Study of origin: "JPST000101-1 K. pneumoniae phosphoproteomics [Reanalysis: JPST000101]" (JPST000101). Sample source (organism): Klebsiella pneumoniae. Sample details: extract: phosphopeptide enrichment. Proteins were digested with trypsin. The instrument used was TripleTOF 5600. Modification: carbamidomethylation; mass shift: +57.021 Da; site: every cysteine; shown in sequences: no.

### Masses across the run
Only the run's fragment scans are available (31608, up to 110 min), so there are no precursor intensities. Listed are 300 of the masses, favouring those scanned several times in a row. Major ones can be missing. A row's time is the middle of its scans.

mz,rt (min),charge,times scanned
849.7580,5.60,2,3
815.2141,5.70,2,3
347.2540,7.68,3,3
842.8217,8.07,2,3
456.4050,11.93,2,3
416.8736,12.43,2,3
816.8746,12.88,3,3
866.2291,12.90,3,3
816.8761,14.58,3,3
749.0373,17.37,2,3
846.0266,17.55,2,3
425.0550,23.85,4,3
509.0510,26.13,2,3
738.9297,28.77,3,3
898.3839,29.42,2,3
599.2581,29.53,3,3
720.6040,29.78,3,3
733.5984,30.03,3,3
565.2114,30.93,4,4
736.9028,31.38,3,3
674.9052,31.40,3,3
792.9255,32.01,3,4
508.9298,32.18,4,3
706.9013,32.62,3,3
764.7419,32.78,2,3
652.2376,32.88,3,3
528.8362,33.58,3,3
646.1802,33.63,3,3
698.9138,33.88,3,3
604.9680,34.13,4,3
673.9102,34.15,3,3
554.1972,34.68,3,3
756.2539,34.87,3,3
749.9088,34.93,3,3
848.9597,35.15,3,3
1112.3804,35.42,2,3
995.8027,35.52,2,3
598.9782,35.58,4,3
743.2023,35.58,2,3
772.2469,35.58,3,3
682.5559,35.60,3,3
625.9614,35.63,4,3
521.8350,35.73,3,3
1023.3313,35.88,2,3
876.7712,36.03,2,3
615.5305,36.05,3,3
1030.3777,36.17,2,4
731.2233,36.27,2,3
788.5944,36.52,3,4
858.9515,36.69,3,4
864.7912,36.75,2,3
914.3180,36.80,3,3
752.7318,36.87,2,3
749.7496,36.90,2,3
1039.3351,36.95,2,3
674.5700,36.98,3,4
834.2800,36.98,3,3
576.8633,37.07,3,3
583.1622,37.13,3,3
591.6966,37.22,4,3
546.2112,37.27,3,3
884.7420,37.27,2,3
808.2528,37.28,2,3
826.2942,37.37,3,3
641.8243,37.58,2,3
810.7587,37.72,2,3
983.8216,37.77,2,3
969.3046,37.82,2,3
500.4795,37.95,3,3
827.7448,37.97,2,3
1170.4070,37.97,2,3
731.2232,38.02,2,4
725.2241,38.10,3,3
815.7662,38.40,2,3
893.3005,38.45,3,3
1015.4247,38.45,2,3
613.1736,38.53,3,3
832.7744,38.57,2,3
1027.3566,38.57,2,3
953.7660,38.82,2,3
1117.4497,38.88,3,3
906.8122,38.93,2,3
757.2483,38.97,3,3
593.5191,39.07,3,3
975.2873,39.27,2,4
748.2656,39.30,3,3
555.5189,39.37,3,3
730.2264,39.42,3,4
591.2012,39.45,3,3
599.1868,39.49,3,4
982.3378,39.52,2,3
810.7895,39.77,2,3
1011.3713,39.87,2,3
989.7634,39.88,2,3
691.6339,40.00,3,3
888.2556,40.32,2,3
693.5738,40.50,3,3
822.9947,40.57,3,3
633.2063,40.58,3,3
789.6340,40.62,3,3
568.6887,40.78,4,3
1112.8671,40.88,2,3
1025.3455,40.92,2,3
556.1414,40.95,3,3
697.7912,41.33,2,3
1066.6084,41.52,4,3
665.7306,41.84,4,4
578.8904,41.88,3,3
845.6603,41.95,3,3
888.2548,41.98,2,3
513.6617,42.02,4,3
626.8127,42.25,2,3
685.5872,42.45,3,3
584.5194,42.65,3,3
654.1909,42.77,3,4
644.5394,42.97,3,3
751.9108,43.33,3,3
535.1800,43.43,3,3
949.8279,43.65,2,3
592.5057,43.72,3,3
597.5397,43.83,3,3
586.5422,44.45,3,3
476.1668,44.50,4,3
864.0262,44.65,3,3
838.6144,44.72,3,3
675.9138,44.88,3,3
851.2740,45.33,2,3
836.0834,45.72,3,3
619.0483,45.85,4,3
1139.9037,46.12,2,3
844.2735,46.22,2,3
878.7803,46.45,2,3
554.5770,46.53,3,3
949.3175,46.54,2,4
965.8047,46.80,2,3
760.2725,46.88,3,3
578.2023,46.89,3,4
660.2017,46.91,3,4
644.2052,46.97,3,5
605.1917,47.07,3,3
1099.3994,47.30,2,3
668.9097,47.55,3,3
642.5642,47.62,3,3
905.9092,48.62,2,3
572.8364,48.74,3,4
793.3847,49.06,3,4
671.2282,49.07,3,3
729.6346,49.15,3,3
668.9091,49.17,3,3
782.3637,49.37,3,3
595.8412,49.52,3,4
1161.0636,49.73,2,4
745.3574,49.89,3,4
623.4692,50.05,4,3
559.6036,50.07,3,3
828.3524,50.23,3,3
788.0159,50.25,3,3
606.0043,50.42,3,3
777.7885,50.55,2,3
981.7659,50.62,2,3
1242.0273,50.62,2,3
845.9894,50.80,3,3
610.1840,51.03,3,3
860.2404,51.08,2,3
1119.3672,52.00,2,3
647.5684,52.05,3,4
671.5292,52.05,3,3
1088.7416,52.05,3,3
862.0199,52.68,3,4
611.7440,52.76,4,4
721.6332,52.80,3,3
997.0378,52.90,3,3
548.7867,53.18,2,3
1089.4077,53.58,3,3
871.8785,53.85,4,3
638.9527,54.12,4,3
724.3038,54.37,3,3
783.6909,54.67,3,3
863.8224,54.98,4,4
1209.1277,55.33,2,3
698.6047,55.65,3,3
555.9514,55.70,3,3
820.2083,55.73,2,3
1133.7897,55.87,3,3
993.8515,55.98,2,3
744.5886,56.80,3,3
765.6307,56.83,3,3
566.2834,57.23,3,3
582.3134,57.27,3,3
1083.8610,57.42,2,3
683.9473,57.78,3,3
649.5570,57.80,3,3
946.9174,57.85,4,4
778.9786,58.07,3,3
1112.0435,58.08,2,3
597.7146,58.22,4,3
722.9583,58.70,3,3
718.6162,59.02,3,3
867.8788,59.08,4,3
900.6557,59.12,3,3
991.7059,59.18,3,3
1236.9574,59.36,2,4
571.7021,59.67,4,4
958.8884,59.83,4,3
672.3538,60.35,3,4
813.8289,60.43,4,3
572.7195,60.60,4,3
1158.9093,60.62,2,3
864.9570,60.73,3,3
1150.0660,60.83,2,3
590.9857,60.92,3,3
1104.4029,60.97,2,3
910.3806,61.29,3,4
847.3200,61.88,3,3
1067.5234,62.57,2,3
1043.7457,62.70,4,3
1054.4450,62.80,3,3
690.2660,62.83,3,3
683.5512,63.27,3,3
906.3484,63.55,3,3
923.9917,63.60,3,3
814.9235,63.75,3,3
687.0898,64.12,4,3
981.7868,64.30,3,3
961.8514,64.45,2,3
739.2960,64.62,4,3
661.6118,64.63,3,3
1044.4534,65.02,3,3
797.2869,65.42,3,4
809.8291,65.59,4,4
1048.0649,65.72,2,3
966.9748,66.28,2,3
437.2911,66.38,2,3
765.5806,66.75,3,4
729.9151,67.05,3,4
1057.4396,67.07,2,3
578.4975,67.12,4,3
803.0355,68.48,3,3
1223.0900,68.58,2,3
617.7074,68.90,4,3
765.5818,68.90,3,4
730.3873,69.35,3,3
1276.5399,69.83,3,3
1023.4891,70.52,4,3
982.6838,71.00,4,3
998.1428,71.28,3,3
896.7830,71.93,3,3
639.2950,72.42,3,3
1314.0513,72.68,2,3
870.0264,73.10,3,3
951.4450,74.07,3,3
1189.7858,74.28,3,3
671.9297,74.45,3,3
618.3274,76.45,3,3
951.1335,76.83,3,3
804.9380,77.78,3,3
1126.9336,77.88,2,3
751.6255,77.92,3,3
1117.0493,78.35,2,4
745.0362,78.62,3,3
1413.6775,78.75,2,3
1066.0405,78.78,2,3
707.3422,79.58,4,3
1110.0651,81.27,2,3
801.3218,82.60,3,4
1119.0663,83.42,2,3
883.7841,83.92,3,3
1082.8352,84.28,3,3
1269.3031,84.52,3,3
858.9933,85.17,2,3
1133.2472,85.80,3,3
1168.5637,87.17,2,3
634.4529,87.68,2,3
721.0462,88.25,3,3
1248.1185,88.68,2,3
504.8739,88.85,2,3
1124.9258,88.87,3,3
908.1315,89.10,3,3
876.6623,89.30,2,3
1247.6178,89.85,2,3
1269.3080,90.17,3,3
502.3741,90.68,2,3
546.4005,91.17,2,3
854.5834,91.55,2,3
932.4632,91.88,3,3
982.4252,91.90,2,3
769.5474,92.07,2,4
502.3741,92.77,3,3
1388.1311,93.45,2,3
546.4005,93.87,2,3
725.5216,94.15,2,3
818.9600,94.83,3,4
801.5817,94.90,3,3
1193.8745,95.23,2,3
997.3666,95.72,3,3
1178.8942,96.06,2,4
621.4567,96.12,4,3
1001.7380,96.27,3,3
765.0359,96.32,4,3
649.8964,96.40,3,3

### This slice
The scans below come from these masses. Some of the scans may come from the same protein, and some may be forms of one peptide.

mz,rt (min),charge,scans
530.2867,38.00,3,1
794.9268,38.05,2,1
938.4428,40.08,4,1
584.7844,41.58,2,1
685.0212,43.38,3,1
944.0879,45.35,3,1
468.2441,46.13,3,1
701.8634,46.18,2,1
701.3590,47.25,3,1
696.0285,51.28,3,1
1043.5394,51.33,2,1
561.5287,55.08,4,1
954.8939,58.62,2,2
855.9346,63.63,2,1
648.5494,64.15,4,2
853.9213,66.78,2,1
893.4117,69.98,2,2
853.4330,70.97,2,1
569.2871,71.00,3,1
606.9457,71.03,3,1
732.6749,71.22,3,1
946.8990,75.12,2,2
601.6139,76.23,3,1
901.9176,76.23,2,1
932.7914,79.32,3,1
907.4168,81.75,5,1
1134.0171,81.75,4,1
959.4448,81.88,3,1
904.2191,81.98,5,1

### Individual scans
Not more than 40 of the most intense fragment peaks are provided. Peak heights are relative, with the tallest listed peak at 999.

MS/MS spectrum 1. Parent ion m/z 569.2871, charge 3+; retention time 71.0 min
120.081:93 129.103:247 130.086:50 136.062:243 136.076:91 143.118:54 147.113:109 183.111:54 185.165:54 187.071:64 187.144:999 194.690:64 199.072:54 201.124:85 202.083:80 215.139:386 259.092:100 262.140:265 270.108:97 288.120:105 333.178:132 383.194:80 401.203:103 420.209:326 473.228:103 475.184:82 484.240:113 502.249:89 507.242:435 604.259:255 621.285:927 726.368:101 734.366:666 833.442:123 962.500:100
Leading candidate: TLADTLEEVLNSSADK
Confidence: confident
Runners-up: none
Matched peaks:
120.081 93 ?
129.103 247 y1-H2O
130.086 50 y1-NH3
136.062 243 ?
136.076 91 ?
143.118 54 ?
147.113 109 y1
183.111 54 ?
185.165 54 ?
187.071 64 int AD
187.144 999 a2
194.690 64 ?
199.072 54 ?
201.124 85 ?
202.083 80 int NS
215.139 386 b2
259.092 100 int EE
262.140 265 y2
270.108 97 int ADT-H2O
288.120 105 int ADT
333.178 132 y3
383.194 80 b4-H2O
401.203 103 b4
420.209 326 y4
473.228 103 y9-NH3++
475.184 82 ?
484.240 113 b5-H2O
502.249 89 b5
507.242 435 y5
604.259 255 y6-NH3
621.285 927 y6
726.368 101 b7-H2O
734.366 666 y7
833.442 123 y8
962.500 100 ?

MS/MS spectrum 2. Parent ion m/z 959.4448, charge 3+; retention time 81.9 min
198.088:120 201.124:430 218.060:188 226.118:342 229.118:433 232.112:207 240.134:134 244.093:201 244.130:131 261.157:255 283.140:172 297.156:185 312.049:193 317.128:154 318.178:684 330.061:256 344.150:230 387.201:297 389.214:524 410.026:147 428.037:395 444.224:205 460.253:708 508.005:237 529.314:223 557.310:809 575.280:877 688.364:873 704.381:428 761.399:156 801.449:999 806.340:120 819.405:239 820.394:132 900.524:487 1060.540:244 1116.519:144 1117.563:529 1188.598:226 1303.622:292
Leading candidate: GLFGS[Phospho]IFGGNDSIDLDAGCVLLDAAGNK
Confidence: likely
Runners-up: GLFGSIFGGNDS[Phospho]IDLDAGCVLLDAAGNK [unlikely]
Matched peaks (first sequence):
198.088 120 ?
201.124 430 int SI
218.060 188 int GC
226.118 342 ?
229.118 433 int ID
232.112 207 ?
240.134 134 ?
244.093 201 int DAG
244.130 131 y2-NH3
261.157 255 y2
283.140 172 ?
297.156 185 ?
312.049 193 ?
317.128 154 int GCV
318.178 684 b3
330.061 256 ?
344.150 230 ?
387.201 297 ?
389.214 524 y4
410.026 147 ?
428.037 395 ?
444.224 205 b5-H3PO4
460.253 708 y5
508.005 237 ?
529.314 223 ?
557.310 809 b6-H3PO4
575.280 877 y6
688.364 873 y7
704.381 428 b7-H3PO4
761.399 156 b8-H3PO4
801.449 999 y8
806.340 120 ?
819.405 239 ?
820.394 132 ?
900.524 487 y9
1060.540 244 y10
1116.519 144 ?
1117.563 529 y11
1188.598 226 y12
1303.622 292 y13

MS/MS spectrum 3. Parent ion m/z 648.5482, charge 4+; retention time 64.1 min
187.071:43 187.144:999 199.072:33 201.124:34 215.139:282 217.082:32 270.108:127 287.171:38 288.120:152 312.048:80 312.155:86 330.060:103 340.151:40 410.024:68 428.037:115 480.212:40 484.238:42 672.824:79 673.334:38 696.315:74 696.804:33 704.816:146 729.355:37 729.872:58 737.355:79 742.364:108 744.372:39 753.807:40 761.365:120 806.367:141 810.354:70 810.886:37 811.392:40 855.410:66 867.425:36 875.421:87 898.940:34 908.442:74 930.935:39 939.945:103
Leading candidate: TLADTLEEVLNSSADKS[Phospho]KEEM[Oxidation]GK
Confidence: possible
Runners-up: TLADTLEEVLNS[Phospho]SADKSKEEM[Oxidation]GK [unlikely]; TLADTLEEVLNSS[Phospho]ADKSKEEM[Oxidation]GK [unlikely]
Matched peaks (first sequence):
187.071 43 int AD
187.144 999 a2
199.072 33 int DT-H2O
201.124 34 ?
215.139 282 b2
217.082 32 int DT
270.108 127 int ADT-H2O
287.171 38 y3-CH4SO
288.120 152 int ADT
312.048 80 ?
312.155 86 ?
330.060 103 ?
340.151 40 ?
410.024 68 ?
428.037 115 ?
480.212 40 y4
484.238 42 b5-H2O
672.824 79 ?
673.334 38 ?
696.315 74 ?
696.804 33 ?
704.816 146 y13-H3PO4++
729.355 37 ?
729.872 58 ?
737.355 79 y6
742.364 108 ?
744.372 39 b7
753.807 40 y13++
761.365 120 y14-H3PO4++
806.367 141 y7-H3PO4
810.354 70 y14++
810.886 37 y15-H3PO4++
811.392 40 y15-H3PO4++ 13C
855.410 66 b8-H2O
867.425 36 ?
875.421 87 y16-H3PO4++
898.940 34 ?
908.442 74 ?
930.935 39 ?
939.945 103 y17-H3PO4++

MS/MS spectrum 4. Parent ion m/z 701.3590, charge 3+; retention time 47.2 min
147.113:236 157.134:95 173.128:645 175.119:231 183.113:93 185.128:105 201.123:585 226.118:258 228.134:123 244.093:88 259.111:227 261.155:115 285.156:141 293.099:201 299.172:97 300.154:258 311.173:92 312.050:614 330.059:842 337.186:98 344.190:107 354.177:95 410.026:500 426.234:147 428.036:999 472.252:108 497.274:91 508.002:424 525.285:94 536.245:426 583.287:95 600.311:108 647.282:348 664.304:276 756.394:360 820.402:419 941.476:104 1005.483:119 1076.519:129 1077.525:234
Leading candidate: SLATAAGAVAGGVAGQGVQGAM[Oxidation]NK
Confidence: probable
Runners-up: none
Matched peaks:
147.113 236 y1
157.134 95 ?
173.128 645 a2
175.119 231 ?
183.113 93 b2-H2O
185.128 105 ?
201.123 585 b2
226.118 258 ?
228.134 123 int GAV
244.093 88 ?
259.111 227 ?
261.155 115 y2
285.156 141 int QGV
293.099 201 ?
299.172 97 int AGAV
300.154 258 ?
311.173 92 ?
312.050 614 ?
330.059 842 ?
337.186 98 ?
344.190 107 ?
354.177 95 ?
410.026 500 ?
426.234 147 b5-H2O
428.036 999 ?
472.252 108 y5-CH4SO
497.274 91 b6-H2O
508.002 424 ?
525.285 94 ?
536.245 426 y5
583.287 95 ?
600.311 108 y6-CH4SO
647.282 348 y6-NH3
664.304 276 y6
756.394 360 y8-CH4SO
820.402 419 y8
941.476 104 y10-CH4SO
1005.483 119 y10
1076.519 129 y11
1077.525 234 ?

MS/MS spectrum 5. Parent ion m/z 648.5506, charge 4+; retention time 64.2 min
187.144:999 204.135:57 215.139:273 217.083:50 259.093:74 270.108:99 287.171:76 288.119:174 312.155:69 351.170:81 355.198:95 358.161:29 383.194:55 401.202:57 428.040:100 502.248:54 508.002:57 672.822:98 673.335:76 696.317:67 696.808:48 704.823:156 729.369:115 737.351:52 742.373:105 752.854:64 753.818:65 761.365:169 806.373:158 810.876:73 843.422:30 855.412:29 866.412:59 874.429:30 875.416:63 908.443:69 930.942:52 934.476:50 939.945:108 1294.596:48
Relative to scan 1, the neutral mass is about 885.33 Da heavier. Recurring here: that scan's b2, b4 and b5.
Leading candidate: TLADTLEEVLNSSADKS[Phospho]KEEM[Oxidation]GK
Confidence: probable
Runners-up: TLADTLEEVLNS[Phospho]SADKSKEEM[Oxidation]GK [unlikely]; TLADTLEEVLNSS[Phospho]ADKSKEEM[Oxidation]GK [unlikely]
Matched peaks (first sequence):
187.144 999 a2
204.135 57 y2
215.139 273 b2
217.083 50 int DT
259.093 74 int EE
270.108 99 int ADT-H2O
287.171 76 y3-CH4SO
288.119 174 int ADT
312.155 69 ?
351.170 81 y3
355.198 95 ?
358.161 29 int EEV
383.194 55 b4-H2O
401.202 57 b4
428.040 100 ?
502.248 54 b5
508.002 57 ?
672.822 98 ?
673.335 76 ?
696.317 67 ?
696.808 48 ?
704.823 156 y13-H3PO4++
729.369 115 ?
737.351 52 y6
742.373 105 ?
752.854 64 ?
753.818 65 y13++
761.365 169 y14-H3PO4++
806.373 158 y7-H3PO4
810.876 73 ?
843.422 30 ?
855.412 29 b8-H2O
866.412 59 ?
874.429 30 ?
875.416 63 y16-H3PO4++
908.443 69 ?
930.942 52 ?
934.476 50 y8-H3PO4
939.945 108 y17-H3PO4++
1294.596 48 y12-H3PO4

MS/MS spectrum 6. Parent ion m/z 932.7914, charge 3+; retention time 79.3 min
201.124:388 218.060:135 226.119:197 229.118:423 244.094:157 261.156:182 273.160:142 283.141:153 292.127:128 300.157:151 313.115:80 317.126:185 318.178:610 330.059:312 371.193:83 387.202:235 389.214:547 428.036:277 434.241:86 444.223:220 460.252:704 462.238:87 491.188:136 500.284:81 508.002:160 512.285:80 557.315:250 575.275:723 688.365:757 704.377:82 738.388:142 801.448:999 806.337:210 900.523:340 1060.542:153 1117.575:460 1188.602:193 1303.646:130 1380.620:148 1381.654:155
Leading candidate: GLFGSIFGGNDSIDLDAGCVLLDAAGNK
Confidence: confident
Runners-up: none
Matched peaks:
201.124 388 int SI
218.060 135 int GC
226.119 197 ?
229.118 423 int ID
244.094 157 int DAG
261.156 182 y2
273.160 142 ?
283.141 153 ?
292.127 128 ?
300.157 151 int LDA
313.115 80 ?
317.126 185 int GCV
318.178 610 b3
330.059 312 ?
371.193 83 int LDAA
387.202 235 ?
389.214 547 y4
428.036 277 ?
434.241 86 a5
444.223 220 b5-H2O
460.252 704 y5
462.238 87 b5
491.188 136 ?
500.284 81 ?
508.002 160 ?
512.285 80 ?
557.315 250 b6-H2O
575.275 723 y6
688.365 757 y7
704.377 82 b7-H2O
738.388 142 ?
801.448 999 y8
806.337 210 ?
900.523 340 y9
1060.542 153 y10
1117.575 460 y11
1188.602 193 y12
1303.646 130 y13
1380.620 148 b14
1381.654 155 ?

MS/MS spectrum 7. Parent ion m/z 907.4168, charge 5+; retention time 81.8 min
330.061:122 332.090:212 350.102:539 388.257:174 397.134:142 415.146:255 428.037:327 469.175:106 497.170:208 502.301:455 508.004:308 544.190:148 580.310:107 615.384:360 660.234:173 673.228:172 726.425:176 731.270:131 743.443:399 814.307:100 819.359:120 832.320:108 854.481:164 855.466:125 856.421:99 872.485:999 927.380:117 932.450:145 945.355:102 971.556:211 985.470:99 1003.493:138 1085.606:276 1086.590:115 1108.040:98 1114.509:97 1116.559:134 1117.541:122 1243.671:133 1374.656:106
Leading candidate: DSM[Oxidation]FYATLEEAIDAAREEFLANNPDSDEESANVEQLNIQK
Confidence: probable
Runners-up: none
Matched peaks:
330.061 122 ?
332.090 212 b3-H2O
350.102 539 b3
388.257 174 y3
397.134 142 ?
415.146 255 int PDSD
428.037 327 ?
469.175 106 a4
497.170 208 b4
502.301 455 y4
508.004 308 ?
544.190 148 int PDSDE
580.310 107 ?
615.384 360 y5
660.234 173 b5
673.228 172 ?
726.425 176 y6-NH3
731.270 131 b6
743.443 399 y6
814.307 100 b7-H2O
819.359 120 ?
832.320 108 b7
854.481 164 y7-H2O
855.466 125 y7-NH3
856.421 99 ?
872.485 999 y7
927.380 117 ?
932.450 145 ?
945.355 102 ?
971.556 211 y8
985.470 99 ?
1003.493 138 ?
1085.606 276 y9
1086.590 115 ?
1108.040 98 ?
1114.509 97 ?
1116.559 134 ?
1117.541 122 ?
1243.671 133 y11
1374.656 106 ?

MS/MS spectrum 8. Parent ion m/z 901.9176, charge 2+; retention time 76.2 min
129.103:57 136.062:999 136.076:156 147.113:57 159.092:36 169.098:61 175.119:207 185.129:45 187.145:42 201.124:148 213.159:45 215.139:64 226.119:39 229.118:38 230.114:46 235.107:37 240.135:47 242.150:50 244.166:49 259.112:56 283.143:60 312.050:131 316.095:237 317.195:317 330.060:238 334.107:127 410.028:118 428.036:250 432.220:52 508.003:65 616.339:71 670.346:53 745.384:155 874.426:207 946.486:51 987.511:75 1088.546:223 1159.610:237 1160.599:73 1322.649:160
Leading candidate: DSMFYATLEEAIDAAR
Confidence: confident
Runners-up: none
Matched peaks:
129.103 57 ?
136.062 999 ?
136.076 156 imm(Y)
147.113 57 ?
159.092 36 ?
169.098 61 ?
175.119 207 y1
185.129 45 int AI
187.145 42 int TL-CO
201.124 148 int ID-CO
213.159 45 ?
215.139 64 int TL
226.119 39 ?
229.118 38 int ID
230.114 46 ?
235.107 37 int YA
240.135 47 ?
242.150 50 ?
244.166 49 ?
259.112 56 ?
283.143 60 ?
312.050 131 ?
316.095 237 b3-H2O
317.195 317 y3
330.060 238 ?
334.107 127 b3
410.028 118 ?
428.036 250 ?
432.220 52 y4
508.003 65 ?
616.339 71 y6
670.346 53 ?
745.384 155 y7
874.426 207 y8
946.486 51 ?
987.511 75 y9
1088.546 223 y10
1159.610 237 ?
1160.599 73 ?
1322.649 160 y12

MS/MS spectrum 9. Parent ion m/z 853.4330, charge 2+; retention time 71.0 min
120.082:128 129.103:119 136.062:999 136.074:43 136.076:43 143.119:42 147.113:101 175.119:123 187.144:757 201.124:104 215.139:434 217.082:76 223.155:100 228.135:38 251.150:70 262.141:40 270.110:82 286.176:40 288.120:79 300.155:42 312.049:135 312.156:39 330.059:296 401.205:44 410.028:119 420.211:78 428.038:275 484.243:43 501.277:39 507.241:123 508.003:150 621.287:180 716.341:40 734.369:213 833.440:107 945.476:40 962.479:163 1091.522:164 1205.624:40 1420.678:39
Same neutral mass as scan 1, at another charge and at about the same time. The peaks in common include scan 1's b4, y1, y2, y4, y5, y6, y7 and y8.
Leading candidate: TLADTLEEVLNSSADK
Confidence: confident
Runners-up: none
Matched peaks:
120.082 128 ?
129.103 119 y1-H2O
136.062 999 ?
136.074 43 ?
136.076 43 ?
143.119 42 ?
147.113 101 y1
175.119 123 ?
187.144 757 a2
201.124 104 ?
215.139 434 b2
217.082 76 int DT
223.155 100 ?
228.135 38 int LN
251.150 70 ?
262.141 40 y2
270.110 82 int ADT-H2O
286.176 40 b3
288.120 79 int ADT
300.155 42 int LAD
312.049 135 ?
312.156 39 ?
330.059 296 ?
401.205 44 b4
410.028 119 ?
420.211 78 y4
428.038 275 ?
484.243 43 b5-H2O
501.277 39 ?
507.241 123 y5
508.003 150 ?
621.287 180 y6
716.341 40 ?
734.369 213 y7
833.440 107 y8
945.476 40 ?
962.479 163 y9
1091.522 164 y10
1205.624 40 ?
1420.678 39 y13

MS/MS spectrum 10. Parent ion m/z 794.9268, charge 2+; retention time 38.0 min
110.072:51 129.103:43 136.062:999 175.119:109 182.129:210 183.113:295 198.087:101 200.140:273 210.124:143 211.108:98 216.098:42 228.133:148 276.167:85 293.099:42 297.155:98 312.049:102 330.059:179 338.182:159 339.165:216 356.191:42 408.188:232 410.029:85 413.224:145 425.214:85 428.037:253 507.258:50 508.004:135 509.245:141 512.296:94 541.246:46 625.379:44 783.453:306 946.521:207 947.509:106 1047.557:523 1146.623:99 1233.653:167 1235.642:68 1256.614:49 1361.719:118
Leading candidate: QVQSVTYGTIVHTR
Confidence: confident
Runners-up: none
Matched peaks:
110.072 51 imm(H)
129.103 43 ?
136.062 999 ?
175.119 109 y1
182.129 210 ?
183.113 295 ?
198.087 101 int QS-H2O
200.140 273 a2
210.124 143 b2-H2O
211.108 98 b2-NH3
216.098 42 int QS
228.133 148 b2
276.167 85 y2
293.099 42 ?
297.155 98 ?
312.049 102 ?
330.059 179 ?
338.182 159 b3-H2O
339.165 216 b3-NH3
356.191 42 b3
408.188 232 ?
410.029 85 ?
413.224 145 y3
425.214 85 b4-H2O
428.037 253 ?
507.258 50 ?
508.004 135 ?
509.245 141 ?
512.296 94 y4
541.246 46 ?
625.379 44 y5
783.453 306 y7
946.521 207 y8
947.509 106 ?
1047.557 523 y9
1146.623 99 y10
1233.653 167 y11
1235.642 68 ?
1256.614 49 ?
1361.719 118 y12

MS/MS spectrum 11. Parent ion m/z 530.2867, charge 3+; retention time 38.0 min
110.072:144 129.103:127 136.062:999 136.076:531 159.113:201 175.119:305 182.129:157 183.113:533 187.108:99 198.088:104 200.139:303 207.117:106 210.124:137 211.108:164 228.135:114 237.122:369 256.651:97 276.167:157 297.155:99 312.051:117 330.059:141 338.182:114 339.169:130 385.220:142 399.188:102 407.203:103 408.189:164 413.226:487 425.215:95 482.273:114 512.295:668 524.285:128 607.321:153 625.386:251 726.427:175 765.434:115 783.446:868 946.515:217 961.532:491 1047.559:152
Same neutral mass as scan 10, at another charge and at about the same time. Shared peaks include scan 10's b2, y1, y2, y3, y4, y7, y8 and y9.
Leading candidate: QVQSVTYGTIVHTR
Confidence: confident
Runners-up: none
Matched peaks:
110.072 144 imm(H)
129.103 127 ?
136.062 999 ?
136.076 531 imm(Y)
159.113 201 int SV-CO
175.119 305 y1
182.129 157 ?
183.113 533 ?
187.108 99 int SV
198.088 104 ?
200.139 303 a2
207.117 106 y3++
210.124 137 b2-H2O
211.108 164 b2-NH3
228.135 114 b2
237.122 369 ?
256.651 97 y4++
276.167 157 y2
297.155 99 ?
312.051 117 ?
330.059 141 ?
338.182 114 b3-H2O
339.169 130 b3-NH3
385.220 142 ?
399.188 102 ?
407.203 103 ?
408.189 164 ?
413.226 487 y3
425.215 95 b4-H2O
482.273 114 ?
512.295 668 y4
524.285 128 y9++
607.321 153 ?
625.386 251 ?
726.427 175 y6
765.434 115 y7-H2O
783.446 868 y7
946.515 217 y8
961.532 491 ?
1047.559 152 y9

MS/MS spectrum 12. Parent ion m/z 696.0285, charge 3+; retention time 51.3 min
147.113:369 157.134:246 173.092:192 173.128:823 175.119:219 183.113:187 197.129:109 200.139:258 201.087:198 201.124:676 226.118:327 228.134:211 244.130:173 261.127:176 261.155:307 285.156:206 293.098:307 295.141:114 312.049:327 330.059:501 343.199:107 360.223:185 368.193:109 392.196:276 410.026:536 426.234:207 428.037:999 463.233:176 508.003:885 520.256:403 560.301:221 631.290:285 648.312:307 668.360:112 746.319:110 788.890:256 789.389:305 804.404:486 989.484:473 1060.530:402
Compared with scan 4, the neutral mass is about 15.99 Da lighter. The peaks in common include scan 4's b2, y1 and y2. Shifted by that mass: scan 4's y5 to 520.256, y6 to 648.312, y8 to 804.404, y10 to 989.484.
Leading candidate: SLATAAGAVAGGVAGQGVQGAMNK
Confidence: probable
Runners-up: none
Matched peaks:
147.113 369 y1
157.134 246 ?
173.092 192 int AT
173.128 823 a2
175.119 219 ?
183.113 187 b2-H2O
197.129 109 ?
200.139 258 int VQ-CO
201.087 198 ?
201.124 676 b2
226.118 327 ?
228.134 211 int VQ
244.130 173 y2-NH3
261.127 176 ?
261.155 307 y2
285.156 206 int QGV
293.098 307 ?
295.141 114 ?
312.049 327 ?
330.059 501 ?
343.199 107 ?
360.223 185 ?
368.193 109 ?
392.196 276 y3
410.026 536 ?
426.234 207 b5-H2O
428.037 999 ?
463.233 176 y4
508.003 885 ?
520.256 403 y5
560.301 221 ?
631.290 285 y6-NH3
648.312 307 y6
668.360 112 ?
746.319 110 ?
788.890 256 ?
789.389 305 ?
804.404 486 y8
989.484 473 y10
1060.530 402 ?

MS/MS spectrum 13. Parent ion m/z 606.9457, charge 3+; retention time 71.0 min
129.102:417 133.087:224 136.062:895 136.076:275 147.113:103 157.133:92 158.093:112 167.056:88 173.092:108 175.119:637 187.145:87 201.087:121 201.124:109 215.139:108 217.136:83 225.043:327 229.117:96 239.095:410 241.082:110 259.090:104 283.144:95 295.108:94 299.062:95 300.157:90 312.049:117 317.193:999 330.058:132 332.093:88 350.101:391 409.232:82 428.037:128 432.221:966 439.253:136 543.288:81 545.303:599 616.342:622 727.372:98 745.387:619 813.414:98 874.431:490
Against scan 8, this peptide measures about 15.99 Da heavier. Recurring here: that scan's y1, y3, y4, y6, y7 and y8. Moved by the same mass: that scan's b3 to 350.101.
Leading candidate: DSM[Oxidation]FYATLEEAIDAAR
Confidence: confident
Runners-up: none
Matched peaks:
129.102 417 ?
133.087 224 ?
136.062 895 ?
136.076 275 imm(Y)
147.113 103 ?
157.133 92 ?
158.093 112 y1-NH3
167.056 88 ?
173.092 108 int AT
175.119 637 y1
187.145 87 int TL-CO
201.087 121 int EA
201.124 109 int ID-CO
215.139 108 int TL
217.136 83 ?
225.043 327 ?
229.117 96 int ID
239.095 410 ?
241.082 110 int EE-H2O
259.090 104 int EE
283.144 95 ?
295.108 94 ?
299.062 95 ?
300.157 90 int AID
312.049 117 ?
317.193 999 y3
330.058 132 ?
332.093 88 b3-H2O
350.101 391 b3
409.232 82 ?
428.037 128 ?
432.221 966 y4
439.253 136 ?
543.288 81 ?
545.303 599 y5
616.342 622 y6
727.372 98 y7-H2O
745.387 619 y7
813.414 98 ?
874.431 490 y8

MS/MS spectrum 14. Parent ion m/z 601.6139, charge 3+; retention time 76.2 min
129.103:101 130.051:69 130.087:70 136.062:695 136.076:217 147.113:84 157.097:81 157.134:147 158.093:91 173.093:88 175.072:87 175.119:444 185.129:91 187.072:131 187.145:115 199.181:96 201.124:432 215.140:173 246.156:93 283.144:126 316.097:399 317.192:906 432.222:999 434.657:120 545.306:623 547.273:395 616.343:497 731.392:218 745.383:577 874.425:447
The same neutral mass as scan 8, in a different charge state and at about the same time. Recurring here: that scan's y1, y3, y4, y6, y7 and y8.
Leading candidate: DSMFYATLEEAIDAAR
Confidence: confident
Runners-up: none
Matched peaks:
129.103 101 ?
130.051 69 ?
130.087 70 ?
136.062 695 ?
136.076 217 imm(Y)
147.113 84 ?
157.097 81 ?
157.134 147 int AI-CO
158.093 91 y1-NH3
173.093 88 int AT
175.072 87 a2
175.119 444 y1
185.129 91 int AI
187.072 131 int DA
187.145 115 int TL-CO
199.181 96 ?
201.124 432 ?
215.140 173 int TL
246.156 93 y2
283.144 126 ?
316.097 399 b3-H2O
317.192 906 y3
432.222 999 y4
434.657 120 ?
545.306 623 y5
547.273 395 ?
616.343 497 y6
731.392 218 ?
745.383 577 y7
874.425 447 y8

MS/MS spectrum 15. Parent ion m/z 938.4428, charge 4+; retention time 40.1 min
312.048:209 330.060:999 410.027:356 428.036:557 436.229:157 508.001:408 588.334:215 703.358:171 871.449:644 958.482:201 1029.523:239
Leading candidate: QDVTPATAEHQASAPAHAPDPVADEQSASPADLQAEK
Confidence: possible
Runners-up: none
Matched peaks:
312.048 209 ?
330.060 999 ?
410.027 356 ?
428.036 557 ?
436.229 157 y8++
508.001 408 ?
588.334 215 y5
703.358 171 y6
871.449 644 y8
958.482 201 y9
1029.523 239 y10

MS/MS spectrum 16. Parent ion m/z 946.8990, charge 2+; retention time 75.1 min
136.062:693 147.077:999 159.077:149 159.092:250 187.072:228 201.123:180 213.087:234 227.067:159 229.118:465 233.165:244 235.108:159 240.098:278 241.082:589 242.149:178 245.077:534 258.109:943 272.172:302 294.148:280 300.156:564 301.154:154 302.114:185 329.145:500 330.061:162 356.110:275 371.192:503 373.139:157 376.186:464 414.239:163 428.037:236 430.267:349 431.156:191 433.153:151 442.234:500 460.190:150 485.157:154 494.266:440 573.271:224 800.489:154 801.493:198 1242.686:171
Leading candidate: DAIAAMWDELQEEDEQ
Confidence: probable
Runners-up: none
Matched peaks:
136.062 693 ?
147.077 999 y1
159.077 149 a2
159.092 250 imm(W)
187.072 228 b2
201.123 180 ?
213.087 234 ?
227.067 159 ?
229.118 465 ?
233.165 244 ?
235.108 159 ?
240.098 278 ?
241.082 589 ?
242.149 178 ?
245.077 534 ?
258.109 943 y2-H2O
272.172 302 ?
294.148 280 ?
300.156 564 b3
301.154 154 ?
302.114 185 ?
329.145 500 ?
330.061 162 ?
356.110 275 ?
371.192 503 b4
373.139 157 y3-H2O
376.186 464 ?
414.239 163 ?
428.037 236 ?
430.267 349 ?
431.156 191 int WDE
433.153 151 int MWD
442.234 500 b5
460.190 150 ?
485.157 154 ?
494.266 440 ?
573.271 224 b6
800.489 154 ?
801.493 198 ?
1242.686 171 ?

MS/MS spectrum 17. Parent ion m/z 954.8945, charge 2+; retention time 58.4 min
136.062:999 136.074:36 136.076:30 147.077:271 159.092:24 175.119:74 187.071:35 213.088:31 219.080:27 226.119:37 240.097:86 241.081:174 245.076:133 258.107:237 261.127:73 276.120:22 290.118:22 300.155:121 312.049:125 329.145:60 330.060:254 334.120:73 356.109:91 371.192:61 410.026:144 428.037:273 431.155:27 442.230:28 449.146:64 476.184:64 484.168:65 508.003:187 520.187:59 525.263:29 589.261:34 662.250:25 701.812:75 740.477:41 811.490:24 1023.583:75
Against scan 16, this peptide measures about 15.99 Da heavier. Recurring here: scan 16's b2, b3, b4, b5 and y1. Shifted by that mass: scan 16's b6 to 589.261.
Leading candidate: DAIAAM[Oxidation]WDELQEEDEQ
Confidence: confident
Runners-up: none
Matched peaks:
136.062 999 ?
136.074 36 ?
136.076 30 ?
147.077 271 y1
159.092 24 imm(W)
175.119 74 ?
187.071 35 b2
213.088 31 ?
219.080 27 ?
226.119 37 ?
240.097 86 ?
241.081 174 ?
245.076 133 ?
258.107 237 y2-H2O
261.127 73 ?
276.120 22 y2
290.118 22 int AAM[Oxidation]
300.155 121 b3
312.049 125 ?
329.145 60 ?
330.060 254 ?
334.120 73 ?
356.109 91 ?
371.192 61 b4
410.026 144 ?
428.037 273 ?
431.155 27 int WDE
442.230 28 b5
449.146 64 int M[Oxidation]WD
476.184 64 ?
484.168 65 ?
508.003 187 ?
520.187 59 y4
525.263 29 b6-CH4SO
589.261 34 b6
662.250 25 ?
701.812 75 ?
740.477 41 ?
811.490 24 ?
1023.583 75 ?

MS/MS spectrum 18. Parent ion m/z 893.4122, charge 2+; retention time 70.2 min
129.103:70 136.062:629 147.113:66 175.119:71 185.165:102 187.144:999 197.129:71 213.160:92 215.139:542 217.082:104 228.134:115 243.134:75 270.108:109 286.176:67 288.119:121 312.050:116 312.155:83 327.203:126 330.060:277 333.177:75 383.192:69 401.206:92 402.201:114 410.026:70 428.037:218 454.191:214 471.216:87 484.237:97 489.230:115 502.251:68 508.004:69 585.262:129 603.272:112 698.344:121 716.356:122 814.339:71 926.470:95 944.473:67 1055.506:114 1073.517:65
Compared with scan 9, this peptide measures about 79.96 Da heavier. Recurring here: scan 9's b2, b3, b4 and y1. Shifted by that mass: scan 9's y7 to 814.339.
Leading candidate: TLADTLEEVLNSS[Phospho]ADK
Confidence: likely
Runners-up: TLADTLEEVLNS[Phospho]SADK [unlikely]
Matched peaks (first sequence):
129.103 70 y1-H2O
136.062 629 ?
147.113 66 y1
175.119 71 ?
185.165 102 int VL-CO
187.144 999 a2
197.129 71 b2-H2O
213.160 92 int VL
215.139 542 b2
217.082 104 int DT
228.134 115 int LN
243.134 75 int LE
270.108 109 int ADT-H2O
286.176 67 b3
288.119 121 int ADT
312.050 116 ?
312.155 83 ?
327.203 126 int VLN
330.060 277 ?
333.177 75 y3
383.192 69 b4-H2O
401.206 92 b4
402.201 114 y4-H3PO4
410.026 70 ?
428.037 218 ?
454.191 214 ?
471.216 87 ?
484.237 97 b5-H2O
489.230 115 y5-H3PO4
502.251 68 b5
508.004 69 ?
585.262 129 ?
603.272 112 y6-H3PO4
698.344 121 ?
716.356 122 y7-H3PO4
814.339 71 y7
926.470 95 ?
944.473 67 y9-H3PO4
1055.506 114 ?
1073.517 65 y10-H3PO4

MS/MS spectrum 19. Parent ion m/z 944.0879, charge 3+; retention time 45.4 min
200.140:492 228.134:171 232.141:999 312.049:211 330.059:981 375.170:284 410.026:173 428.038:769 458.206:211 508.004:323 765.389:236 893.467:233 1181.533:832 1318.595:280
Leading candidate: NLM[Oxidation]TVGEM[Oxidation]SSTSLEHCQQYAALDGR
Confidence: probable
Runners-up: none
Matched peaks:
200.140 492 a2
228.134 171 b2
232.141 999 y2
312.049 211 ?
330.059 981 ?
375.170 284 b3
410.026 173 ?
428.038 769 ?
458.206 211 b4-H2O
508.004 323 ?
765.389 236 y7
893.467 233 ?
1181.533 832 y10
1318.595 280 y11

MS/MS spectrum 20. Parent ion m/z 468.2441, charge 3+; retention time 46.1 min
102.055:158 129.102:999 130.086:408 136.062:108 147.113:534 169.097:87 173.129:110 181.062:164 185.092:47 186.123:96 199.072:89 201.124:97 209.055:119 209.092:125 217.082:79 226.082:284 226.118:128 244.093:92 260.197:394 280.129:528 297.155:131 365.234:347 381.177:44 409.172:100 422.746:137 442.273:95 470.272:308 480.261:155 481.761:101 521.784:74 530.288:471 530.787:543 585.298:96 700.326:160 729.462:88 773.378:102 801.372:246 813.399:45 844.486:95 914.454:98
Leading candidate: ENVTDDLRAELK
Confidence: confident
Runners-up: none
Matched peaks:
102.055 158 a1
129.102 999 y1-H2O
130.086 408 y1-NH3
136.062 108 ?
147.113 534 y1
169.097 87 ?
173.129 110 int VT-CO
181.062 164 ?
185.092 47 ?
186.123 96 ?
199.072 89 int TD-H2O
201.124 97 int VT
209.055 119 ?
209.092 125 ?
217.082 79 int TD
226.082 284 b2-H2O
226.118 128 ?
244.093 92 b2
260.197 394 y2
280.129 528 ?
297.155 131 ?
365.234 347 y6++
381.177 44 ?
409.172 100 ?
422.746 137 y7++
442.273 95 ?
470.272 308 int LRAE
480.261 155 y8++
481.761 101 ?
521.784 74 y9-H2O++
530.288 471 ?
530.787 543 y9++
585.298 96 ?
700.326 160 ?
729.462 88 y6
773.378 102 ?
801.372 246 ?
813.399 45 ?
844.486 95 y7
914.454 98 ?

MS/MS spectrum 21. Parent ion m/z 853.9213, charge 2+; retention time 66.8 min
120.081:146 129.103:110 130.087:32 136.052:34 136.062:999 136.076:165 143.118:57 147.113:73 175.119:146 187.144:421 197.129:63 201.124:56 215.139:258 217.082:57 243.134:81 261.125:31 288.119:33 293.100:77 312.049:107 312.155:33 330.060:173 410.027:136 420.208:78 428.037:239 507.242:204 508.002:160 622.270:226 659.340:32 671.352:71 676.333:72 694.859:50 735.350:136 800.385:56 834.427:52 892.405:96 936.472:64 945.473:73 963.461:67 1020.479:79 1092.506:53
Compared with scan 9, this peptide measures about 0.98 Da heavier. Shared peaks include scan 9's b2, y1, y4 and y5. Moved by the same mass: that scan's y6 to 622.270, y7 to 735.350, y8 to 834.427, y9 to 963.461, y10 to 1092.506.
Leading candidate: TLADTLEEVLN[Deamidated]SSADK
Confidence: confident
Runners-up: none
Matched peaks:
120.081 146 ?
129.103 110 y1-H2O
130.087 32 y1-NH3
136.052 34 ?
136.062 999 ?
136.076 165 ?
143.118 57 ?
147.113 73 y1
175.119 146 ?
187.144 421 a2
197.129 63 b2-H2O
201.124 56 ?
215.139 258 b2
217.082 57 ?
243.134 81 ?
261.125 31 ?
288.119 33 int ADT
293.100 77 ?
312.049 107 ?
312.155 33 ?
330.060 173 ?
410.027 136 ?
420.208 78 y4
428.037 239 ?
507.242 204 y5
508.002 160 ?
622.270 226 y6
659.340 32 ?
671.352 71 ?
676.333 72 ?
694.859 50 ?
735.350 136 y7
800.385 56 ?
834.427 52 y8
892.405 96 ?
936.472 64 ?
945.473 73 ?
963.461 67 y9
1020.479 79 ?
1092.506 53 y10

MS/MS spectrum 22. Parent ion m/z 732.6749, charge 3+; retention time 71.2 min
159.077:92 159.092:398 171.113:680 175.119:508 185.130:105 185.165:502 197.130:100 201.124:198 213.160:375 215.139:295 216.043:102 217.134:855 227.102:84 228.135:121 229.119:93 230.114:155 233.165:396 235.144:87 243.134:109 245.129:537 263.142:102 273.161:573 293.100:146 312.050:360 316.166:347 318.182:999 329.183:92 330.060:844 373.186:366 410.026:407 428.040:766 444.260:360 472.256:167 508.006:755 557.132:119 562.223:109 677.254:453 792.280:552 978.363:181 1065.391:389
Leading candidate: AVFIPFAGVTQSWDDY[Phospho]TAK
Confidence: probable
Runners-up: none
Matched peaks:
159.077 92 ?
159.092 398 imm(W)
171.113 680 b2
175.119 508 ?
185.130 105 ?
185.165 502 ?
197.130 100 ?
201.124 198 y2-NH3
213.160 375 ?
215.139 295 ?
216.043 102 imm(Y(ph))
217.134 855 ?
227.102 84 ?
228.135 121 int AGV
229.119 93 ?
230.114 155 ?
233.165 396 ?
235.144 87 ?
243.134 109 ?
245.129 537 ?
263.142 102 ?
273.161 573 ?
293.100 146 ?
312.050 360 ?
316.166 347 int PFA
318.182 999 b3
329.183 92 int VTQ
330.060 844 ?
373.186 366 int PFAG
410.026 407 ?
428.040 766 ?
444.260 360 ?
472.256 167 int PFAGV
508.006 755 ?
557.132 119 ?
562.223 109 y4
677.254 453 y5
792.280 552 y6
978.363 181 y7
1065.391 389 y8

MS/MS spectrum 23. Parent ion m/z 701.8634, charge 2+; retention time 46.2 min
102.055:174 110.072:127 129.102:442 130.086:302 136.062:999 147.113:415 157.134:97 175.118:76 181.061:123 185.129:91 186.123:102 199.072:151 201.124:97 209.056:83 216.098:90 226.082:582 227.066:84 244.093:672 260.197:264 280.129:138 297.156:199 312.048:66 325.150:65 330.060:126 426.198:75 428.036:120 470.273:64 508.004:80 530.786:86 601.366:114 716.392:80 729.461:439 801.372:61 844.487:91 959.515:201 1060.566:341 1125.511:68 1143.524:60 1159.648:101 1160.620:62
Same neutral mass as scan 20, at another charge and at about the same time. Shared peaks include that scan's b2, y1, y2, y6, y7 and y9++.
Leading candidate: ENVTDDLRAELK
Confidence: confident
Runners-up: none
Matched peaks:
102.055 174 a1
110.072 127 ?
129.102 442 y1-H2O
130.086 302 y1-NH3
136.062 999 ?
147.113 415 y1
157.134 97 ?
175.118 76 ?
181.061 123 ?
185.129 91 ?
186.123 102 ?
199.072 151 ?
201.124 97 int VT
209.056 83 ?
216.098 90 a2
226.082 582 b2-H2O
227.066 84 b2-NH3
244.093 672 b2
260.197 264 y2
280.129 138 ?
297.156 199 ?
312.048 66 ?
325.150 65 b3-H2O
330.060 126 ?
426.198 75 b4-H2O
428.036 120 ?
470.273 64 int LRAE
508.004 80 ?
530.786 86 y9++
601.366 114 ?
716.392 80 ?
729.461 439 y6
801.372 61 ?
844.487 91 y7
959.515 201 y8
1060.566 341 y9
1125.511 68 b10-H2O
1143.524 60 b10
1159.648 101 ?
1160.620 62 ?

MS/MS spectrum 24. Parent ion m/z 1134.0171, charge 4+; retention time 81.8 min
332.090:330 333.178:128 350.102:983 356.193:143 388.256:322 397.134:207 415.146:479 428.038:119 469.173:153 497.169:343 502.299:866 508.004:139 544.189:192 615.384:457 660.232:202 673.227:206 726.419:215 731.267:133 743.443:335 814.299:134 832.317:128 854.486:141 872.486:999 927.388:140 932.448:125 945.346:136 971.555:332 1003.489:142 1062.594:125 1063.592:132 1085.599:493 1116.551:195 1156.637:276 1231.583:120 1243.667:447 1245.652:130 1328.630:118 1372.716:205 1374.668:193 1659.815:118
Same neutral mass as scan 7, in a different charge state and at about the same time. Shared peaks include scan 7's y3, y4, y5, y6, y7, y8, y9 and y11.
Leading candidate: DSM[Oxidation]FYATLEEAIDAAREEFLANNPDSDEESANVEQLNIQK
Confidence: probable
Runners-up: none
Matched peaks:
332.090 330 b3-H2O
333.178 128 ?
350.102 983 b3
356.193 143 int QLN
388.256 322 y3
397.134 207 ?
415.146 479 int PDSD
428.038 119 ?
469.173 153 a4
497.169 343 b4
502.299 866 y4
508.004 139 ?
544.189 192 int PDSDE
615.384 457 y5
660.232 202 b5
673.227 206 ?
726.419 215 y6-NH3
731.267 133 b6
743.443 335 y6
814.299 134 ?
832.317 128 b7
854.486 141 ?
872.486 999 y7
927.388 140 b8-H2O
932.448 125 ?
945.346 136 ?
971.555 332 y8
1003.489 142 ?
1062.594 125 ?
1063.592 132 ?
1085.599 493 y9
1116.551 195 ?
1156.637 276 y10
1231.583 120 ?
1243.667 447 y11
1245.652 130 ?
1328.630 118 ?
1372.716 205 y12
1374.668 193 ?
1659.815 118 ?

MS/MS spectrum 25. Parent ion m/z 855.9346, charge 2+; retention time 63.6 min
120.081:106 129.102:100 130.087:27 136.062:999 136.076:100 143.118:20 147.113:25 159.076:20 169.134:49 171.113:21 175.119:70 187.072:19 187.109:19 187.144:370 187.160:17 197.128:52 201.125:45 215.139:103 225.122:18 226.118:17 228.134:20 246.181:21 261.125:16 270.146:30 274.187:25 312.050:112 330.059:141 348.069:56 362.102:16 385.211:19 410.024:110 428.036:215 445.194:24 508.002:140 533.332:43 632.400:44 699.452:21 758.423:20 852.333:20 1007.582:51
Leading candidate: TIDDMQFDIVSTVVK
Confidence: confident
Runners-up: none
Matched peaks:
120.081 106 imm(F)
129.102 100 y1-H2O
130.087 27 y1-NH3
136.062 999 ?
136.076 100 ?
143.118 20 ?
147.113 25 y1
159.076 20 ?
169.134 49 ?
171.113 21 ?
175.119 70 ?
187.072 19 ?
187.109 19 ?
187.144 370 a2
187.160 17 ?
197.128 52 b2-H2O
201.125 45 ?
215.139 103 b2
225.122 18 ?
226.118 17 ?
228.134 20 ?
246.181 21 y2
261.125 16 ?
270.146 30 ?
274.187 25 ?
312.050 112 ?
330.059 141 ?
348.069 56 ?
362.102 16 int DDM
385.211 19 ?
410.024 110 ?
428.036 215 ?
445.194 24 b4
508.002 140 ?
533.332 43 y5
632.400 44 y6
699.452 21 ?
758.423 20 ?
852.333 20 ?
1007.582 51 y9

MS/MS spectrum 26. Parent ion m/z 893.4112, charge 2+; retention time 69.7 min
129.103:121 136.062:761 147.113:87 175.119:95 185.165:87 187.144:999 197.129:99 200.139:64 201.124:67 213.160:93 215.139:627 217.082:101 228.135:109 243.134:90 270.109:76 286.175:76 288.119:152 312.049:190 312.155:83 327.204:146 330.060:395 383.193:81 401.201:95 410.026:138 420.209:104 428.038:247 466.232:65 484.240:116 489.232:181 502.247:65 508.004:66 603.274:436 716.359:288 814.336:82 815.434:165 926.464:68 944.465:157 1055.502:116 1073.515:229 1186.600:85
Against scan 9, the neutral mass is about 79.96 Da heavier. Recurring here: scan 9's b2, b3, b4, y1 and y4. Shifted by that mass: that scan's y7 to 814.336.
Leading candidate: TLADTLEEVLNS[Phospho]SADK
Confidence: probable
Runners-up: TLADTLEEVLNSS[Phospho]ADK [unlikely]
Matched peaks (first sequence):
129.103 121 y1-H2O
136.062 761 ?
147.113 87 y1
175.119 95 ?
185.165 87 int VL-CO
187.144 999 a2
197.129 99 b2-H2O
200.139 64 int LN-CO
201.124 67 ?
213.160 93 int VL
215.139 627 b2
217.082 101 int DT
228.135 109 int LN
243.134 90 int LE
270.109 76 int ADT-H2O
286.175 76 b3
288.119 152 int ADT
312.049 190 ?
312.155 83 ?
327.204 146 int VLN
330.060 395 ?
383.193 81 b4-H2O
401.201 95 b4
410.026 138 ?
420.209 104 y4
428.038 247 ?
466.232 65 ?
484.240 116 b5-H2O
489.232 181 y5-H3PO4
502.247 65 b5
508.004 66 ?
603.274 436 y6-H3PO4
716.359 288 y7-H3PO4
814.336 82 y7
815.434 165 y8-H3PO4
926.464 68 ?
944.465 157 y9-H3PO4
1055.502 116 ?
1073.515 229 y10-H3PO4
1186.600 85 y11-H3PO4

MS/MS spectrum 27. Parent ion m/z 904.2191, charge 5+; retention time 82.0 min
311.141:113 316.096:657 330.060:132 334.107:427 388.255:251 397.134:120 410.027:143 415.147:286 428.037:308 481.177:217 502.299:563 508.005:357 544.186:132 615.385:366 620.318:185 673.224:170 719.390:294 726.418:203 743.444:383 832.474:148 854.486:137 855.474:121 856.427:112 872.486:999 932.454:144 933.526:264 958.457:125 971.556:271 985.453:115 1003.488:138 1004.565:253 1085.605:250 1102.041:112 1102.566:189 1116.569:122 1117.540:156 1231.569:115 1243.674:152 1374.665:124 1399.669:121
Relative to scan 24, this peptide measures about 15.98 Da lighter. The peaks in common include that scan's y3, y4, y5, y6, y7, y8, y9 and y11. Shifted by that mass: scan 24's b4 to 481.177.
Leading candidate: DSMFYATLEEAIDAAREEFLANNPDSDEESANVEQLNIQK
Confidence: probable
Runners-up: none
Matched peaks:
311.141 113 int FY
316.096 657 b3-H2O
330.060 132 ?
334.107 427 b3
388.255 251 y3
397.134 120 ?
410.027 143 ?
415.147 286 int PDSD
428.037 308 ?
481.177 217 b4
502.299 563 y4
508.005 357 ?
544.186 132 int PDSDE
615.385 366 y5
620.318 185 ?
673.224 170 ?
719.390 294 ?
726.418 203 y6-NH3
743.444 383 y6
832.474 148 ?
854.486 137 y7-H2O
855.474 121 y7-NH3
856.427 112 ?
872.486 999 y7
932.454 144 ?
933.526 264 ?
958.457 125 y17++
971.556 271 y8
985.453 115 ?
1003.488 138 ?
1004.565 253 ?
1085.605 250 y9
1102.041 112 ?
1102.566 189 ?
1116.569 122 ?
1117.540 156 ?
1231.569 115 ?
1243.674 152 y11
1374.665 124 ?
1399.669 121 ?
Further peaks fit a co-eluting peptide: AGKPLVIIAEDVEGEALATLVVNTMR/3 at m/z 903.84, with y5 620.318, y6 719.390, y7 832.474, y8 933.526, y9 1004.565

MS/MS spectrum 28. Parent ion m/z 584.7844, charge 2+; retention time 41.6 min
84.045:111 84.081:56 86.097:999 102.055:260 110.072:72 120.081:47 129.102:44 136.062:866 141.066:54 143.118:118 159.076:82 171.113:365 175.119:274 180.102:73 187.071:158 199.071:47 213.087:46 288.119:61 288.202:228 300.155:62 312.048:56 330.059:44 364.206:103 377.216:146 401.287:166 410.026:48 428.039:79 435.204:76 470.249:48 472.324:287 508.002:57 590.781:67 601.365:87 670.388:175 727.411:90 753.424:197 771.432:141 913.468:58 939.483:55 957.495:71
Leading candidate: LGETS[Phospho]EAILR
Confidence: probable
Runners-up: none
Matched peaks:
84.045 111 imm(E-H2O)
84.081 56 ?
86.097 999 imm(L/I)
102.055 260 imm(E)
110.072 72 ?
120.081 47 ?
129.102 44 ?
136.062 866 ?
141.066 54 ?
143.118 118 a2
159.076 82 int GE-CO
171.113 365 b2
175.119 274 y1
180.102 73 ?
187.071 158 int GE
199.071 47 ?
213.087 46 ?
288.119 61 int GET
288.202 228 y2
300.155 62 b3
312.048 56 ?
330.059 44 ?
364.206 103 ?
377.216 146 ?
401.287 166 y3
410.026 48 ?
428.039 79 ?
435.204 76 ?
470.249 48 ?
472.324 287 y4
508.002 57 ?
590.781 67 ?
601.365 87 y5
670.388 175 y6-H3PO4
727.411 90 ?
753.424 197 ?
771.432 141 y7-H3PO4
913.468 58 ?
939.483 55 ?
957.495 71 y9-H3PO4

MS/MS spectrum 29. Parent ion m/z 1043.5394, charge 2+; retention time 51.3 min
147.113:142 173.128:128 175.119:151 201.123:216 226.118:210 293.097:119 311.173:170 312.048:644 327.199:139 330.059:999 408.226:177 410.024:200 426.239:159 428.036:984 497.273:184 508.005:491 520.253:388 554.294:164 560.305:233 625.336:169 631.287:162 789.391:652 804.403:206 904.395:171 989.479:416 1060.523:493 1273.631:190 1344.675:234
Same neutral mass as scan 12, at another charge and at about the same time. Recurring here: that scan's b2, y1, y5, y8 and y10.
Leading candidate: SLATAAGAVAGGVAGQGVQGAMNK
Confidence: probable
Runners-up: none
Matched peaks:
147.113 142 y1
173.128 128 a2
175.119 151 ?
201.123 216 b2
226.118 210 ?
293.097 119 ?
311.173 170 ?
312.048 644 ?
327.199 139 ?
330.059 999 ?
408.226 177 ?
410.024 200 ?
426.239 159 b5-H2O
428.036 984 ?
497.273 184 b6-H2O
508.005 491 ?
520.253 388 y5
554.294 164 b7-H2O
560.305 233 ?
625.336 169 b8-H2O
631.287 162 y6-NH3
789.391 652 ?
804.403 206 y8
904.395 171 ?
989.479 416 y10
1060.523 493 y11
1273.631 190 y14
1344.675 234 y15

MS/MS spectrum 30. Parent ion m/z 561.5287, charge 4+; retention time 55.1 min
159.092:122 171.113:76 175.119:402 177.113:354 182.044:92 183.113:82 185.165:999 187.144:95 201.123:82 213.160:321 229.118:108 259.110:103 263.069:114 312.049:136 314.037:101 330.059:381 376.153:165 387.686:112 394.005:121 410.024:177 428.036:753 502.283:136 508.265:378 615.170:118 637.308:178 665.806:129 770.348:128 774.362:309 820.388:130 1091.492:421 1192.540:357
Leading candidate: IVLDM[Oxidation]VLNHTSTEHEWFR
Confidence: probable
Runners-up: none
Matched peaks:
159.092 122 imm(W)
171.113 76 ?
175.119 402 y1
177.113 354 ?
182.044 92 ?
183.113 82 ?
185.165 999 a2
187.144 95 ?
201.123 82 int LD-CO
213.160 321 b2
229.118 108 int LD
259.110 103 ?
263.069 114 int DM[Oxidation]
312.049 136 ?
314.037 101 ?
330.059 381 ?
376.153 165 int LDM[Oxidation]
387.686 112 y5++
394.005 121 ?
410.024 177 ?
428.036 753 ?
502.283 136 ?
508.265 378 y3
615.170 118 ?
637.308 178 y4
665.806 129 ?
770.348 128 y12-NH3++
774.362 309 y5
820.388 130 ?
1091.492 421 y8
1192.540 357 y9

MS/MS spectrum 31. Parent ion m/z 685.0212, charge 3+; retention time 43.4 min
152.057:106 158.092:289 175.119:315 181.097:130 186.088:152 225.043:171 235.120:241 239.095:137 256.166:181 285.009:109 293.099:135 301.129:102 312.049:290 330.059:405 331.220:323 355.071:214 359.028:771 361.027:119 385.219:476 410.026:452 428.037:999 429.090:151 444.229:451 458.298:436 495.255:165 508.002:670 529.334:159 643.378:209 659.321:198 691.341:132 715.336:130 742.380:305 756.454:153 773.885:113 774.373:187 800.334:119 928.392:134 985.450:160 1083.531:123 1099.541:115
Leading candidate: NANEAHYQIQQLNAPTLK
Confidence: probable
Runners-up: none
Matched peaks:
152.057 106 ?
158.092 289 a2
175.119 315 ?
181.097 130 ?
186.088 152 b2
225.043 171 ?
235.120 241 ?
239.095 137 ?
256.166 181 y5-H2O++
285.009 109 ?
293.099 135 ?
301.129 102 ?
312.049 290 ?
330.059 405 ?
331.220 323 ?
355.071 214 ?
359.028 771 ?
361.027 119 ?
385.219 476 ?
410.026 452 ?
428.037 999 ?
429.090 151 ?
444.229 451 ?
458.298 436 y4
495.255 165 ?
508.002 670 ?
529.334 159 y5
643.378 209 y6
659.321 198 ?
691.341 132 ?
715.336 130 ?
742.380 305 ?
756.454 153 ?
773.885 113 ?
774.373 187 ?
800.334 119 b7
928.392 134 b8
985.450 160 ?
1083.531 123 ?
1099.541 115 ?

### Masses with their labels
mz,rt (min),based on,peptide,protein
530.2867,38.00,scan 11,QVQSVTYGTIVHTR,slyB
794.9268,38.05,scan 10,QVQSVTYGTIVHTR,slyB
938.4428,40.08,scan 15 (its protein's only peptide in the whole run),QDVTPATAEHQASAPAHAPDPVADEQSASPADLQAEK (uncertain),"tatB, if the peptide is right (rests on one peptide)"
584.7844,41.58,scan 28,LGETS[Phospho]EAILR,yqjD
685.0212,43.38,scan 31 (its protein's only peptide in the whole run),NANEAHYQIQQLNAPTLK,Uncharacterized protein (A0A483IWD7) (rests on one peptide)
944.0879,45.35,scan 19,NLM[Oxidation]TVGEM[Oxidation]SSTSLEHCQQYAALDGR,"Alpha,alpha-phosphotrehalase (A0A2X3FNY1)"
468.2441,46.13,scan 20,ENVTDDLRAELK,yqjD
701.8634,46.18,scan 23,ENVTDDLRAELK,yqjD
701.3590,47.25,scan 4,SLATAAGAVAGGVAGQGVQGAM[Oxidation]NK,slyB
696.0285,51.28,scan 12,SLATAAGAVAGGVAGQGVQGAMNK,slyB
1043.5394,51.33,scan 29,SLATAAGAVAGGVAGQGVQGAMNK,slyB
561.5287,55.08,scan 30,IVLDM[Oxidation]VLNHTSTEHEWFR,"Alpha,alpha-phosphotrehalase (A0A2X3FNY1)"
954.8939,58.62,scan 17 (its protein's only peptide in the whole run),DAIAAM[Oxidation]WDELQEEDEQ,Molecular chaperone (A0AAW9USM7) (rests on one peptide)
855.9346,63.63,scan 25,TIDDMQFDIVSTVVK,TerZ (H6U1W5)
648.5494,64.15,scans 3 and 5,TLADTLEEVLNSSADKS[Phospho]KEEM[Oxidation]GK (site uncertain),yqjD
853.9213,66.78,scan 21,TLADTLEEVLN[Deamidated]SSADK,yqjD
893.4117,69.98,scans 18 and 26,TLADTLEEVLNS[Phospho]SADK (site uncertain),yqjD
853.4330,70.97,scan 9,TLADTLEEVLNSSADK,yqjD
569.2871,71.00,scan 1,TLADTLEEVLNSSADK,yqjD
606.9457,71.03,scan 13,DSM[Oxidation]FYATLEEAIDAAR,Acidic protein msyB (A0A2X3F7Q5)
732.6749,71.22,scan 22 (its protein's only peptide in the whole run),AVFIPFAGVTQSWDDY[Phospho]TAK,pepE (rests on one peptide)
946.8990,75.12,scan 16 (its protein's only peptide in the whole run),DAIAAMWDELQEEDEQ,Molecular chaperone (A0AAW9USM7) (rests on one peptide)
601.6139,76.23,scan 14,DSMFYATLEEAIDAAR,Acidic protein msyB (A0A2X3F7Q5)
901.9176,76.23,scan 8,DSMFYATLEEAIDAAR,Acidic protein msyB (A0A2X3F7Q5)
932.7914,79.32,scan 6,GLFGSIFGGNDSIDLDAGCVLLDAAGNK,TerZ (H6U1W5)
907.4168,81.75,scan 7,DSM[Oxidation]FYATLEEAIDAAREEFLANNPDSDEESANVEQLNIQK,Acidic protein msyB (A0A2X3F7Q5)
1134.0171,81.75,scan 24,DSM[Oxidation]FYATLEEAIDAAREEFLANNPDSDEESANVEQLNIQK,Acidic protein msyB (A0A2X3F7Q5)
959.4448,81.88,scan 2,GLFGS[Phospho]IFGGNDSIDLDAGCVLLDAAGNK (site uncertain),TerZ (H6U1W5)
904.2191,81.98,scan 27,DSMFYATLEEAIDAAREEFLANNPDSDEESANVEQLNIQK,Acidic protein msyB (A0A2X3F7Q5)

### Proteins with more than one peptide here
- Scans 1, 3, 5, 9, 18, 20, 21, 23, 26 and 28: 4 peptides of DUF883 domain-containing protein (yqjD, A6TED7). These scans cover residues 4-38 and 54-63 of its 101 residues.
- Scans 2, 6 and 25: 2 peptides of TerZ (H6U1W5). These scans cover residues 37-64 and 181-195 of its 196 residues.
- Scans 4, 10, 11, 12 and 29: 2 peptides of Outer membrane lipoprotein (slyB, A6T9Y9). These scans cover residues 27-40 and 76-99 of its 146 residues.
- Scans 7, 8, 13, 14, 24 and 27: 2 peptides of Acidic protein msyB (NCTC9128_07483, A0A2X3F7Q5). These scans cover residues 4-43 of its 156 residues.
- Scans 19 and 30: 2 peptides of Alpha,alpha-phosphotrehalase (treA_3, A0A2X3FNY1). These scans cover residues 107-124 and 255-279 of its 561 residues.